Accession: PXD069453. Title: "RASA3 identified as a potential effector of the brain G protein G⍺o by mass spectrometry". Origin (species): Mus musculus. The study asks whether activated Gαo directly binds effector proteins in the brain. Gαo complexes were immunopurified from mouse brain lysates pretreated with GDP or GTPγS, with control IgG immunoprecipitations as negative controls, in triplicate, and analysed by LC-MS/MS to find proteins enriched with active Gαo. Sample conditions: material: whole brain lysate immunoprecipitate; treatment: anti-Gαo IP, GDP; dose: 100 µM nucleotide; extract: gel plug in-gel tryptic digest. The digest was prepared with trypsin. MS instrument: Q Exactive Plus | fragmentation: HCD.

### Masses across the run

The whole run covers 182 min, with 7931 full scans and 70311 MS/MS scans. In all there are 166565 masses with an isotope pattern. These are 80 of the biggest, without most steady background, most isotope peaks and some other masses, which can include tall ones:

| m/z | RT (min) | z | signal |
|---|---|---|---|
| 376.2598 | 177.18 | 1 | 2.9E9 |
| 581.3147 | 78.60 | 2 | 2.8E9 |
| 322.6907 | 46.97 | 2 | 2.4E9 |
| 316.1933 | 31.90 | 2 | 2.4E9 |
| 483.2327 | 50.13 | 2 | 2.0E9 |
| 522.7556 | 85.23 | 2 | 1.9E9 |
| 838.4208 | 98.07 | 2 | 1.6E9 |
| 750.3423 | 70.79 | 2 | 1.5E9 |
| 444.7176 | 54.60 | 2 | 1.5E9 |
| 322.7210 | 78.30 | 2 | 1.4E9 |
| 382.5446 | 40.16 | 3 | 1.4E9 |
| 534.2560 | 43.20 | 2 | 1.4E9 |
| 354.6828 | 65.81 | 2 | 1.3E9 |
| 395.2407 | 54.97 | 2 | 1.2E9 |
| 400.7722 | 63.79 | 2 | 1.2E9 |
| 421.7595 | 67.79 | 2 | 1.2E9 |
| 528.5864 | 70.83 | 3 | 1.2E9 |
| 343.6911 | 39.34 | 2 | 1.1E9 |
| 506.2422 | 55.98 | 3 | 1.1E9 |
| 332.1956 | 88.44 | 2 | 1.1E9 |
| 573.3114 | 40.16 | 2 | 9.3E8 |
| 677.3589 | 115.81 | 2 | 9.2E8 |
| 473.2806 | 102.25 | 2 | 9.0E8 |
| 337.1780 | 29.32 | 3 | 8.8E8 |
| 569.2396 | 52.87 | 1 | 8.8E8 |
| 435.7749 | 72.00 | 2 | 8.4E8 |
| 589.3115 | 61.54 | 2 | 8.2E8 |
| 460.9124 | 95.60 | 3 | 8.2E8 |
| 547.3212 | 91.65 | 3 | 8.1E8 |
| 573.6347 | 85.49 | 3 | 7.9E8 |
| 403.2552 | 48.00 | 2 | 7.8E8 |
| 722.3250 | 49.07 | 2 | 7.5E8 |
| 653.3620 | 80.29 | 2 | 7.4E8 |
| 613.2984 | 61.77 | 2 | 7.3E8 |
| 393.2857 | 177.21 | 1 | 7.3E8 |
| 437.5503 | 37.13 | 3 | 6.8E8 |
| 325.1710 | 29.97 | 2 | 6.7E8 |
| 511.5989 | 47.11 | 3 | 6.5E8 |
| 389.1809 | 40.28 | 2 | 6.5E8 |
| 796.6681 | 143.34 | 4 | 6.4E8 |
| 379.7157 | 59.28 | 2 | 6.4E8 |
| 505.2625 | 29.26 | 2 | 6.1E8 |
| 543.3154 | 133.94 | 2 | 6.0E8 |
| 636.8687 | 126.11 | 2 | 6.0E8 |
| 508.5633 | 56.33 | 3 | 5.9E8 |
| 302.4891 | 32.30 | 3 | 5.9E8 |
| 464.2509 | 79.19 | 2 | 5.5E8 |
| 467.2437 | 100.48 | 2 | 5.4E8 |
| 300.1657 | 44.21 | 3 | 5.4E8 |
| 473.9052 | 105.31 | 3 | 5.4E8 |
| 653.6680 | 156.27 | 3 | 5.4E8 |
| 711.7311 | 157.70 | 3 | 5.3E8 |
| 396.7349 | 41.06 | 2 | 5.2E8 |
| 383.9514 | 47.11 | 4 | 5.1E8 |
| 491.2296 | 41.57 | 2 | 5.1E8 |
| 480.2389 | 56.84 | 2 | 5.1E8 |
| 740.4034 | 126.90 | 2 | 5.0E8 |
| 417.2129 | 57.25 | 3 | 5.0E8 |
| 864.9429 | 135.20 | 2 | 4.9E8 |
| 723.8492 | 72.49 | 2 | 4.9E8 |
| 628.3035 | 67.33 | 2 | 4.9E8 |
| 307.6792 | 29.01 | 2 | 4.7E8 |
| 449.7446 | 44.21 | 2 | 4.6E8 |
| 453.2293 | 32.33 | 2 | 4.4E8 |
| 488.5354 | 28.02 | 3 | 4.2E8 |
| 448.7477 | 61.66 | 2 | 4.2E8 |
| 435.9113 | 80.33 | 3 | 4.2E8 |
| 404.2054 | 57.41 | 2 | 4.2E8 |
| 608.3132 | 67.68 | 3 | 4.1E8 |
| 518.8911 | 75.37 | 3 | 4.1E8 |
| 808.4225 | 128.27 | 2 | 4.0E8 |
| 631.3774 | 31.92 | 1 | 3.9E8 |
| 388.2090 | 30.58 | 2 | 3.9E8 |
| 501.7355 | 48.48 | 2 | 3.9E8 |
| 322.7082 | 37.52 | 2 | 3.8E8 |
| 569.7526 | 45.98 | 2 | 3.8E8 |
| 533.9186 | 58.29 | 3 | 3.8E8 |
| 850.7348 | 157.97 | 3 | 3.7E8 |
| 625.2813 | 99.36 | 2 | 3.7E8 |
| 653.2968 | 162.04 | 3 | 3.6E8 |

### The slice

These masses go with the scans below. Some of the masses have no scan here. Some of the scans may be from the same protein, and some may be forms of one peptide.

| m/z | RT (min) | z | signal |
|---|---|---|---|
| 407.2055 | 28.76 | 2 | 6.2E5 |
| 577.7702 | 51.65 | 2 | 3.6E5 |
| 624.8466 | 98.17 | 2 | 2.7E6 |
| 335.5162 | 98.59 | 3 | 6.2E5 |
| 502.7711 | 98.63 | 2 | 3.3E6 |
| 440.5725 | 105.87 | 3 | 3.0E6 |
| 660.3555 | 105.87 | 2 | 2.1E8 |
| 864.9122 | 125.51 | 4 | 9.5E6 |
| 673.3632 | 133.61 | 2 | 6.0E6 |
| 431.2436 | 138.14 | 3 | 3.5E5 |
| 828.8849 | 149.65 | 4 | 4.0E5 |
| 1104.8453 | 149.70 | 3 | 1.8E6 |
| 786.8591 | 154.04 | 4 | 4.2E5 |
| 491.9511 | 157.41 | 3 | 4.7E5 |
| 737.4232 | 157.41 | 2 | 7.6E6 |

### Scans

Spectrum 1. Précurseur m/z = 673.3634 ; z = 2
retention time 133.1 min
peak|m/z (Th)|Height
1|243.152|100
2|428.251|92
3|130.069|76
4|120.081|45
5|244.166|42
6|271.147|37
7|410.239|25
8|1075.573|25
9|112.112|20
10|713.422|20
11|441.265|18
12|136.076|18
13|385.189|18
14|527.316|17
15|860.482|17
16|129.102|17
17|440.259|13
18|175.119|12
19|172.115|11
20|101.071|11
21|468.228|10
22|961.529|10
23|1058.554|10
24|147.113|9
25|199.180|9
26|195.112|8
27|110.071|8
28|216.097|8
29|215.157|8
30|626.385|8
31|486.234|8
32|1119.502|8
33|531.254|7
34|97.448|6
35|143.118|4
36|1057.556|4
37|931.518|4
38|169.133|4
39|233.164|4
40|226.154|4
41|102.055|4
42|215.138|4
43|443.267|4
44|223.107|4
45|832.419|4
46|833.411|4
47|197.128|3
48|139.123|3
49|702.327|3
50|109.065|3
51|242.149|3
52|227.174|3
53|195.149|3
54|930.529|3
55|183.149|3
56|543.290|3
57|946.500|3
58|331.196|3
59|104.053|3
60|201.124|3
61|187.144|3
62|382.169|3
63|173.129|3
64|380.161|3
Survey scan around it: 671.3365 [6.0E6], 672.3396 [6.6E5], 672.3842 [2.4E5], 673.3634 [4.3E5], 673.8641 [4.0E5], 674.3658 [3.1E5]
Leading candidate: [+26.0157]-IMNTFSVVPSPK
Confidence: 85%
Next best: none close
Protein: Tubulin beta-4B chain (Tubb4b, P68372) (or a close relative)
Fragment assignments: 147.113 [y1] | 244.166 [y2] | 331.196 [y3] | 428.251 [y4] | 527.316 [y5] | 626.385 [y6] | 713.422 [y7] | 860.482 [y8] | 961.529 [y9] | 1075.573 [y10] | 271.147 [b2] | 385.189 [b3] | 486.234 [b4] | 129.102 [y1-H2O] | 226.154 [y2-H2O] | 410.239 [y4-H2O] | 1057.556 [y10-H2O] | 1058.554 [y10-NH3] | 468.228 [b4-H2O] | 702.327 [b6-H2O] | 112.112 [a1] | 243.152 [a2] | 169.133 [internal VP-CO] | 197.128 [internal VP] | 216.097 [internal NT] | 104.053 [immonium M] | 120.081 [immonium F]

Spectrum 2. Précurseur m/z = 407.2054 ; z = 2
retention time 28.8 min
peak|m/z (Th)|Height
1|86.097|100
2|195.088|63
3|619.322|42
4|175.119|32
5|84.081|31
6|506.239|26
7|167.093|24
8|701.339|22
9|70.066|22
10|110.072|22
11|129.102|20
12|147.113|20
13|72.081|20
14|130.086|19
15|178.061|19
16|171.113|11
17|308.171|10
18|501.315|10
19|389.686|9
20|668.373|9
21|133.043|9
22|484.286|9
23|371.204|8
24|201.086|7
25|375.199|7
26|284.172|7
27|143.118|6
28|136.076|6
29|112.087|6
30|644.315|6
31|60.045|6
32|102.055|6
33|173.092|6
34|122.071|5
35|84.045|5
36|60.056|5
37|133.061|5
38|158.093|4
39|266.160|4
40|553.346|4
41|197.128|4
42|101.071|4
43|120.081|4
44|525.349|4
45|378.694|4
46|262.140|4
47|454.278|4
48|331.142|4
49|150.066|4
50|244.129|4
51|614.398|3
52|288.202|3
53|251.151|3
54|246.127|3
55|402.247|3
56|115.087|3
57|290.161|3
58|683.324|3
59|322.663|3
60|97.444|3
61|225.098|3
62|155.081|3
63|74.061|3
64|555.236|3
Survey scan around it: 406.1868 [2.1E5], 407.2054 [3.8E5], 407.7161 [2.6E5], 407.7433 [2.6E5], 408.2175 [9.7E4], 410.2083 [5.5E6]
Leading candidate: GHLMAER
Confidence: 99%
Next best: none close
Protein: PEX5-related protein (Pex5l, Q8C437)
Fragment assignments: 175.119 [y1] | 375.199 [y3] | 506.239 [y4] | 619.322 [y5] | 378.694 [y6^2+] | 195.088 [b2] | 308.171 [b3] | 158.093 [y1-NH3] | 290.161 [b3-H2O] | 167.093 [a2] | 173.092 [internal AE-CO] | 201.086 [internal AE] | 251.151 [internal HL] | 84.045 [immonium E-H2O] | 86.097 [immonium L/I] | 102.055 [immonium E] | 110.072 [immonium H] | 112.087 [immonium R-NH3]

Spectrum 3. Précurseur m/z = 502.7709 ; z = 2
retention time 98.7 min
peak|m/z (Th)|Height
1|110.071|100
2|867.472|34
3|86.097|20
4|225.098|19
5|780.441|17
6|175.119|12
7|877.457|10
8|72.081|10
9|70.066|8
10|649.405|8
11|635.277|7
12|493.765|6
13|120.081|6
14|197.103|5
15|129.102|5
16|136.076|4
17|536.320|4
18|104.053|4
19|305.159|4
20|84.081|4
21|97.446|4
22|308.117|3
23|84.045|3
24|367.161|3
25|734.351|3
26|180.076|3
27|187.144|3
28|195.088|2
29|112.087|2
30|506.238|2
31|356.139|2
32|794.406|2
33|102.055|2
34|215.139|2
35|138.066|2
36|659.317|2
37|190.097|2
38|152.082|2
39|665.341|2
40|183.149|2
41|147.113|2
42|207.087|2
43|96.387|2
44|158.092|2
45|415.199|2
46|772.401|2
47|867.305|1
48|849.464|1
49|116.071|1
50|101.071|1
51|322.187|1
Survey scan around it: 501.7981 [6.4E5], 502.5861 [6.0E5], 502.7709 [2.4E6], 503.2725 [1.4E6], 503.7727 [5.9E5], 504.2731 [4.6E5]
Leading candidate: HSMLTIFR
Confidence: 99%
Next best: none close
Protein: 1-acyl-sn-glycerol-3-phosphate acyltransferase alpha (Agpat1, O35083)
Fragment assignments: 175.119 [y1] | 322.187 [y2] | 536.320 [y4] | 649.405 [y5] | 780.441 [y6] | 867.472 [y7] | 225.098 [b2] | 356.139 [b3] | 158.092 [y1-NH3] | 305.159 [y2-NH3] | 849.464 [y7-H2O] | 207.087 [b2-H2O] | 665.341 [b6-H2O] | 197.103 [a2] | 493.765 [parent-H2O^2+] | 187.144 [internal LT-CO] | 215.139 [internal LT] | 86.097 [immonium L/I] | 104.053 [immonium M] | 110.071 [immonium H] | 112.087 [immonium R-NH3] | 120.081 [immonium F]
Looks chimeric with: VKEGMNIVEAMER, charge 3, m/z 502.59; its peaks: 506.238 [y4] | 635.277 [y5] | 659.317 [b6] | 734.351 [y6] | 772.401 [b7]

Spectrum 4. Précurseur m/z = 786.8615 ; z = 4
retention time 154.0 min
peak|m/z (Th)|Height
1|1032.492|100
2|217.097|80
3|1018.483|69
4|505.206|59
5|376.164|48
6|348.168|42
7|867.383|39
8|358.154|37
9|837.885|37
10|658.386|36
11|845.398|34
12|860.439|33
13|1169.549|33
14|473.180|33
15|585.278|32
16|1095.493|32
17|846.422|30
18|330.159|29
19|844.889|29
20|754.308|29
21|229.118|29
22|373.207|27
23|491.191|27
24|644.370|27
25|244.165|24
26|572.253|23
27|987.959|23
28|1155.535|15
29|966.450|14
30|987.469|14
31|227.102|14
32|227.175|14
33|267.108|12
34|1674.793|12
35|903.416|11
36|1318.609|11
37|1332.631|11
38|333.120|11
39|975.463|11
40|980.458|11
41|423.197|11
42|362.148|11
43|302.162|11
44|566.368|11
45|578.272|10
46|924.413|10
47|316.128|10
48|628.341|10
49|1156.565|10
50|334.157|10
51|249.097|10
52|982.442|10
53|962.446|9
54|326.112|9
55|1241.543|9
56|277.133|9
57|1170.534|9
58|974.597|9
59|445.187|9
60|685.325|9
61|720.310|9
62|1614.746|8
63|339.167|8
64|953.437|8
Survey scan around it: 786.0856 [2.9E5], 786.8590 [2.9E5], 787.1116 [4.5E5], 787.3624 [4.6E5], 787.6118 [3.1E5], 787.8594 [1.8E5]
Leading candidate: not identified

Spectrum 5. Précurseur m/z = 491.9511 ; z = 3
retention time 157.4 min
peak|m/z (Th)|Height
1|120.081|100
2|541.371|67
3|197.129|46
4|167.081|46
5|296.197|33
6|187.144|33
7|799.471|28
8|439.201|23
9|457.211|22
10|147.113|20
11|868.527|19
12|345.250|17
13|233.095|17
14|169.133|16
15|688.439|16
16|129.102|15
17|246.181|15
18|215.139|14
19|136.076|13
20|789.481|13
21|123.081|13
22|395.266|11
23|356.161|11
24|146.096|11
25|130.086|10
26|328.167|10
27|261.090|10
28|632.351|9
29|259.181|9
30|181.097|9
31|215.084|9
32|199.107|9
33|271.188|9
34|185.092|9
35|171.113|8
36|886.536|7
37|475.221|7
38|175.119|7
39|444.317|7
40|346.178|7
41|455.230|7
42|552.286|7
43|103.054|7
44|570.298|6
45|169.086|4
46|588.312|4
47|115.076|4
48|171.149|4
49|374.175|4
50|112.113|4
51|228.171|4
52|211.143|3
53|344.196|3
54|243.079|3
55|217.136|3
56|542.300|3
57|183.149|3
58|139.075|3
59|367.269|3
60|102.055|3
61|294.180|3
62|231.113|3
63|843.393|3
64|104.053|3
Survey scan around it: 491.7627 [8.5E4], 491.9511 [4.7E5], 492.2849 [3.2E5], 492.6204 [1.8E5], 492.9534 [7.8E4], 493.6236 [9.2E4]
Leading candidate: EMLTLPTFPVVVK
Confidence: 99%
Next best: none close
Protein: Synapsin-2 (Syn2, Q64332)
Fragment assignments: 147.113 [y1] | 246.181 [y2] | 345.250 [y3] | 444.317 [y4] | 541.371 [y5] | 271.188 [y5^2+] | 688.439 [y6] | 789.481 [y7] | 886.536 [y8] | 261.090 [b2] | 374.175 [b3] | 475.221 [b4] | 588.312 [b5] | 129.102 [y1-H2O] | 130.086 [y1-NH3] | 228.171 [y2-H2O] | 868.527 [y8-H2O] | 243.079 [b2-H2O] | 356.161 [b3-H2O] | 457.211 [b4-H2O] | 570.298 [b5-H2O] | 102.055 [a1] | 233.095 [a2] | 346.178 [a3] | 169.133 [internal PV-CO] | 171.113 [internal PT-CO] | 181.097 [internal PT-H2O] | 183.149 [internal LP-CO] | 187.144 [internal LT-CO] | 197.129 [internal PV] | 199.107 [internal PT] | 211.143 [internal LP] | 215.139 [internal LT] | 296.197 [internal PVV] | 344.196 [internal FPV] | 395.266 [internal PVVV] | 542.300 [internal PTFPV] | 104.053 [immonium M] | 120.081 [immonium F]

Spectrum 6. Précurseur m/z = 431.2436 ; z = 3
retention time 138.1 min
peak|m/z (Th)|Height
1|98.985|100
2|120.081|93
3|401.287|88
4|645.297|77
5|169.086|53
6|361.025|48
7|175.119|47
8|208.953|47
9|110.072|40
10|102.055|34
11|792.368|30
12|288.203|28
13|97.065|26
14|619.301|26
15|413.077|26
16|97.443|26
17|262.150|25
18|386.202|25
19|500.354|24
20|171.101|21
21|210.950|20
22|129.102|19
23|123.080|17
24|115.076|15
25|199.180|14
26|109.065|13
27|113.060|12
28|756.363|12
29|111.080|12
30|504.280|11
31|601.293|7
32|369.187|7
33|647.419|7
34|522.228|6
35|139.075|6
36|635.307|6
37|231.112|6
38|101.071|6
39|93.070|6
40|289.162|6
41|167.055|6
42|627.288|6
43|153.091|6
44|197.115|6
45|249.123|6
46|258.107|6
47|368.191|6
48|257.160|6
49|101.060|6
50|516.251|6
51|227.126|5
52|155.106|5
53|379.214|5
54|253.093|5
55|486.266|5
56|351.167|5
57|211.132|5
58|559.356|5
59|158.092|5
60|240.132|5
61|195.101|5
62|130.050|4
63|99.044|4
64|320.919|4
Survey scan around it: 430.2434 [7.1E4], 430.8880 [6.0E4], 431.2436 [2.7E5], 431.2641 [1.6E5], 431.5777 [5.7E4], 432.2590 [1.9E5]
Leading candidate: [+42.0106]-SFRPDFVLIR
Confidence: 80%
Next best: none close
Protein: Synapsin-2 (Syn2, Q64332), if the peptide is right
Fragment assignments: 175.119 [y1] | 288.203 [y2] | 401.287 [y3] | 500.354 [y4] | 647.419 [y5] | 130.050 [b1] | 645.297 [b5] | 792.368 [b6] | 158.092 [y1-NH3] | 627.288 [b5-H2O] | 102.055 [a1] | 249.123 [a2] | 369.187 [internal RPD] | 120.081 [immonium F]

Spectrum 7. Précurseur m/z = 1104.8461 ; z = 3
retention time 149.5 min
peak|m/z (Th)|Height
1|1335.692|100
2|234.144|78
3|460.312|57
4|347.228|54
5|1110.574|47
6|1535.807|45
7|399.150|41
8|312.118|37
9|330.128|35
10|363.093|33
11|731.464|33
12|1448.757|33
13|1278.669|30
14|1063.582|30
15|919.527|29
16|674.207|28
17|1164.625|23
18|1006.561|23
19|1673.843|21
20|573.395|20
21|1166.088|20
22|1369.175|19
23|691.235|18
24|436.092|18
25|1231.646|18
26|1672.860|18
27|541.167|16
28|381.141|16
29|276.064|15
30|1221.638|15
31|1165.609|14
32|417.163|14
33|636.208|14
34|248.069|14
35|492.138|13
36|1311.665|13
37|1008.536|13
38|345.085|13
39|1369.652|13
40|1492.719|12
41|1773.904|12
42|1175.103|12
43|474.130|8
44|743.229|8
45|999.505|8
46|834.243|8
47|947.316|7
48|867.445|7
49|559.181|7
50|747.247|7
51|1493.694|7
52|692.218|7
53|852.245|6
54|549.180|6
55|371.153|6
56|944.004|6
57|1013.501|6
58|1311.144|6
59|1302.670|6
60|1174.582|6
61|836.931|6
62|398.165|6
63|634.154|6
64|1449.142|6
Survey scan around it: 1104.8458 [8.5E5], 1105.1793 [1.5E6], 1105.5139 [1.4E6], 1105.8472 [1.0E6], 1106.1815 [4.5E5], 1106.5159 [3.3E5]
Leading candidate: EAESC[+57.0215]DC[+57.0215]LQGFQ[+0.9840]LTHSLGGGTGSGMGTLLISK
Confidence: 95%
Next best: none close
Protein: Tubulin beta-4B chain (Tubb4b, P68372) (or a close relative)
Fragment assignments: 234.144 [y2] | 347.228 [y3] | 460.312 [y4] | 573.395 [y5] | 731.464 [y7] | 919.527 [y9] | 1006.561 [y10] | 1063.582 [y11] | 1164.625 [y12] | 1221.638 [y13] | 1278.669 [y14] | 1335.692 [y15] | 1448.757 [y16] | 1535.807 [y17] | 1672.860 [y18] | 836.931 [y18^2+] | 1773.904 [y19] | 944.004 [y20^2+] | 1008.536 [y21^2+] | 1110.574 [y23^2+] | 1174.582 [y24^2+] | 1311.144 [y26^2+] | 330.128 [b3] | 417.163 [b4] | 692.218 [b6] | 852.245 [b7] | 999.505 [y21-H2O^2+] | 1166.088 [y24-NH3^2+] | 312.118 [b3-H2O] | 399.150 [b4-H2O] | 559.181 [b5-H2O] | 674.207 [b6-H2O] | 834.243 [b7-H2O] | 947.316 [b8-H2O] | 248.069 [internal SC[+57.0215]] | 276.064 [internal C[+57.0215]D] | 345.085 [internal SC[+57.0215]D-H2O] | 363.093 [internal SC[+57.0215]D] | 436.092 [internal C[+57.0215]DC[+57.0215]] | 492.138 [internal ESC[+57.0215]D] | 549.180 [internal C[+57.0215]DC[+57.0215]L]

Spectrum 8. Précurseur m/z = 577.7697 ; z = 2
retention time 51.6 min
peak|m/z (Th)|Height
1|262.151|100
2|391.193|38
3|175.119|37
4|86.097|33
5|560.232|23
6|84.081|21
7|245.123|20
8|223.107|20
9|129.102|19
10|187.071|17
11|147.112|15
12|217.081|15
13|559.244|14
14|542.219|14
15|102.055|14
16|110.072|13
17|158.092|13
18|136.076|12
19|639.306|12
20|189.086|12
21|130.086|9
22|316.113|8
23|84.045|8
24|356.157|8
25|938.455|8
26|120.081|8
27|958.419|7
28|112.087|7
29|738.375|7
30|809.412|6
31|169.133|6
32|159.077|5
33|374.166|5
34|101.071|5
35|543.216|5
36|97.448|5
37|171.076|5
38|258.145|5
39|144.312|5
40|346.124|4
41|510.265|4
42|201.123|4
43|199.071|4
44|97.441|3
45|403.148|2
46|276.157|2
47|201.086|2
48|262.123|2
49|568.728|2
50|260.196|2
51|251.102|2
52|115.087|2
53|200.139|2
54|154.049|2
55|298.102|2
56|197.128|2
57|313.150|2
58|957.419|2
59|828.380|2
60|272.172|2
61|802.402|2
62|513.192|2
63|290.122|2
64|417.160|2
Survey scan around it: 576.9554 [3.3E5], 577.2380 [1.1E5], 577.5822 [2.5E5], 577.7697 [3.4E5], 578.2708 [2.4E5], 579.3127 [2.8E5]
Leading candidate: SEEAVEAYTR
Confidence: 99%
Next best: none close
Protein: PEX5-related protein (Pex5l, Q8C437)
Fragment assignments: 175.119 [y1] | 510.265 [y4] | 639.306 [y5] | 738.375 [y6] | 809.412 [y7] | 938.455 [y8] | 217.081 [b2] | 346.124 [b3] | 417.160 [b4] | 158.092 [y1-NH3] | 199.071 [b2-H2O] | 189.086 [a2] | 84.045 [immonium E-H2O] | 102.055 [immonium E] | 112.087 [immonium R-NH3] | 136.076 [immonium Y]

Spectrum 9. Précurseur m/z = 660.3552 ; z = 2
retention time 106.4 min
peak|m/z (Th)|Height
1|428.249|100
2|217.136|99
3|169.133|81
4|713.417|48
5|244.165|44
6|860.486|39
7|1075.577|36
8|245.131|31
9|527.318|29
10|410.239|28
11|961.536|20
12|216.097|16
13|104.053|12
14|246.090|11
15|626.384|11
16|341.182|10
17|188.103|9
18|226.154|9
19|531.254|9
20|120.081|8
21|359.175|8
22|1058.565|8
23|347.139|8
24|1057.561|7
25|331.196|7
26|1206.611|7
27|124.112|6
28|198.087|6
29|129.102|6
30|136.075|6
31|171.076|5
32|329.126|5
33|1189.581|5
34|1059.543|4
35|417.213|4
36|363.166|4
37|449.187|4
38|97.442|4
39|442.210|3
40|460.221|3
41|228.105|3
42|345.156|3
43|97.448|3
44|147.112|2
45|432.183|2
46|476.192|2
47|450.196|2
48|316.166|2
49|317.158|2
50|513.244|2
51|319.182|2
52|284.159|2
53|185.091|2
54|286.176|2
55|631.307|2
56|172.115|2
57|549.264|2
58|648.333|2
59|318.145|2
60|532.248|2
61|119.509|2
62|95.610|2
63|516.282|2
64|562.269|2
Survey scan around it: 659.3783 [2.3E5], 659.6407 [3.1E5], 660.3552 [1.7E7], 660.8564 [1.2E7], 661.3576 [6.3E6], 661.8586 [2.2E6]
Relative to scan 1, this peptide measures about 26.02 Da lighter. The peaks in common include scan 1's y3, y4, y5, y6, y7, y8, y9 and y10. Shifted by that mass: that scan's b2 to 245.131, b3 to 359.175, b4 to 460.221.
Leading candidate: IMNTFSVVPSPK
Confidence: 99%
Next best: none close
Protein: Tubulin beta-4B chain (Tubb4b, P68372) (or a close relative)
Fragment assignments: 147.112 [y1] | 244.165 [y2] | 331.196 [y3] | 428.249 [y4] | 527.318 [y5] | 626.384 [y6] | 713.417 [y7] | 860.486 [y8] | 961.536 [y9] | 1075.577 [y10] | 1206.611 [y11] | 245.131 [b2] | 359.175 [b3] | 460.221 [b4] | 129.102 [y1-H2O] | 226.154 [y2-H2O] | 410.239 [y4-H2O] | 1057.561 [y10-H2O] | 1189.581 [y11-NH3] | 442.210 [b4-H2O] | 217.136 [a2] | 185.091 [internal PS] | 188.103 [internal NT-CO] | 198.087 [internal NT-H2O] | 216.097 [internal NT] | 246.090 [internal MN] | 284.159 [internal VPS] | 286.176 [internal SVV] | 329.126 [internal MNT-H2O] | 345.156 [internal NTF-H2O] | 347.139 [internal MNT] | 363.166 [internal NTF] | 450.196 [internal NTFS] | 104.053 [immonium M] | 120.081 [immonium F] | 1058.565 [y10-H2O iso1]

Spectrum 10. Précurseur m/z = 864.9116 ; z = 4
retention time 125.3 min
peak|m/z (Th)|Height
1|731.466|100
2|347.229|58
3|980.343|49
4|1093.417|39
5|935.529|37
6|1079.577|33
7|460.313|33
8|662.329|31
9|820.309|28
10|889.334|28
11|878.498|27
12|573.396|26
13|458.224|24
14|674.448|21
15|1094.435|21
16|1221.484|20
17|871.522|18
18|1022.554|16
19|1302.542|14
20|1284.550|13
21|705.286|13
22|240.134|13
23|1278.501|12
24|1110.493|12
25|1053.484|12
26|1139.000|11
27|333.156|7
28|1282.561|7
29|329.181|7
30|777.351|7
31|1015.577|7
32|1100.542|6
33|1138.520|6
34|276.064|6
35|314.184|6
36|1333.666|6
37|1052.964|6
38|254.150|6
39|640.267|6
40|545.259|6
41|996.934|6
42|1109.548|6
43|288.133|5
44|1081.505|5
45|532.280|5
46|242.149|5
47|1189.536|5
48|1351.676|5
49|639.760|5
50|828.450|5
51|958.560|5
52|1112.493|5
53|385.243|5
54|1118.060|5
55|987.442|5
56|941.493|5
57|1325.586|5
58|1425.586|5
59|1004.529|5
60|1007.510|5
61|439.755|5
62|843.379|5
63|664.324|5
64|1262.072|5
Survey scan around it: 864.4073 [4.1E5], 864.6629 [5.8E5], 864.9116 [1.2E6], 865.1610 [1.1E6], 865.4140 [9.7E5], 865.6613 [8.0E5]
Leading candidate: KEAESC[+57.0215]DC[+57.0215]LQGFQLTHSLGGGTGSGM[+15.9949]GTLLISK picked at isotope +1
Confidence: 75%
Next best: KEAESC[+57.0215]DC[+57.0215]LQGFQ[+0.9840]LTHSLGGGTGSGM[+15.9949]GTLLISK (confidence 15%)
Either deamidation, or the instrument picked a heavier isotope.
Protein: Tubulin beta-4B chain (Tubb4b, P68372) (or a close relative)
Fragment assignments, taking the likeliest candidate: 347.229 [y3] | 460.313 [y4] | 573.396 [y5] | 674.448 [y6] | 731.466 [y7] | 878.498 [y8] | 439.755 [y8^2+] | 935.529 [y9] | 1022.554 [y10] | 1079.577 [y11] | 1351.676 [y15] | 1118.060 [y23^2+] | 329.181 [b3] | 458.224 [b4] | 545.259 [b5] | 705.286 [b6] | 820.309 [b7] | 980.343 [b8] | 1093.417 [b9] | 1221.484 [b10] | 1278.501 [b11] | 639.760 [b11^2+] | 1425.586 [b12] | 1052.964 [b18^2+] | 1081.505 [b19^2+] | 1138.520 [b21^2+] | 871.522 [y9-CH4SO] | 958.560 [y10-CH4SO] | 1004.529 [y10-H2O] | 1015.577 [y11-CH4SO] | 1333.666 [y15-H2O] | 1007.510 [y21-NH3^2+] | 1109.548 [y23-NH3^2+] | 240.134 [b2-H2O] | 987.442 [b17-H2O^2+] | 242.149 [internal LQ] | 276.064 [internal C[+57.0215]D] | 333.156 [internal QGF] | 385.243 [internal GTLL] | 640.267 [b11^2+ iso1]

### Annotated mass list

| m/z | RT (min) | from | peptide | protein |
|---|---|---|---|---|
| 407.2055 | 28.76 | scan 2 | GHLMAER | Pex5l |
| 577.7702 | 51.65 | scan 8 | SEEAVEAYTR | Pex5l |
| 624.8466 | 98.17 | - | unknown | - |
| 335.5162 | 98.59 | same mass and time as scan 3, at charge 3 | HSMLTIFR | Agpat1 |
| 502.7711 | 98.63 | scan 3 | HSMLTIFR | Agpat1 |
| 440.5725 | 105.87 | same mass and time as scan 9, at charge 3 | IMNTFSVVPSPK | Tubb4b (or a close relative) |
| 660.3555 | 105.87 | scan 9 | IMNTFSVVPSPK | Tubb4b (or a close relative) |
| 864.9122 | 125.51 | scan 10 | KEAESC[+57.0215]DC[+57.0215]LQGFQLTHSLGGGTGSGM[+15.9949]GTLLISK picked at isotope +1 (uncertain) | Tubb4b (or a close relative) |
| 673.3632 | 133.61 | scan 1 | [+26.0157]-IMNTFSVVPSPK | Tubb4b (or a close relative) |
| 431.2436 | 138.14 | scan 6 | [+42.0106]-SFRPDFVLIR (uncertain) | Syn2, if the peptide is right |
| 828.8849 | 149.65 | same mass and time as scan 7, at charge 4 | EAESC[+57.0215]DC[+57.0215]LQGFQ[+0.9840]LTHSLGGGTGSGMGTLLISK | Tubb4b (or a close relative) |
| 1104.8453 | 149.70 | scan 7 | EAESC[+57.0215]DC[+57.0215]LQGFQ[+0.9840]LTHSLGGGTGSGMGTLLISK | Tubb4b (or a close relative) |
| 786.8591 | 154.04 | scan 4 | unknown | - |
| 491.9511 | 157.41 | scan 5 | EMLTLPTFPVVVK | Syn2 |
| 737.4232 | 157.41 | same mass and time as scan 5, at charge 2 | EMLTLPTFPVVVK | Syn2 |

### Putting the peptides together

- Scans 1, 7, 9 and 10: 3 peptides of Tubulin beta-4B chain (Tubb4b, P68372). These scans cover residues 122-154 and 163-174 of its 445 residues. Each could also come from a close relative.
- Scans 2 and 8: 2 peptides of PEX5-related protein (Pex5l, Q8C437). These scans cover residues 131-137 and 465-474 of its 567 residues.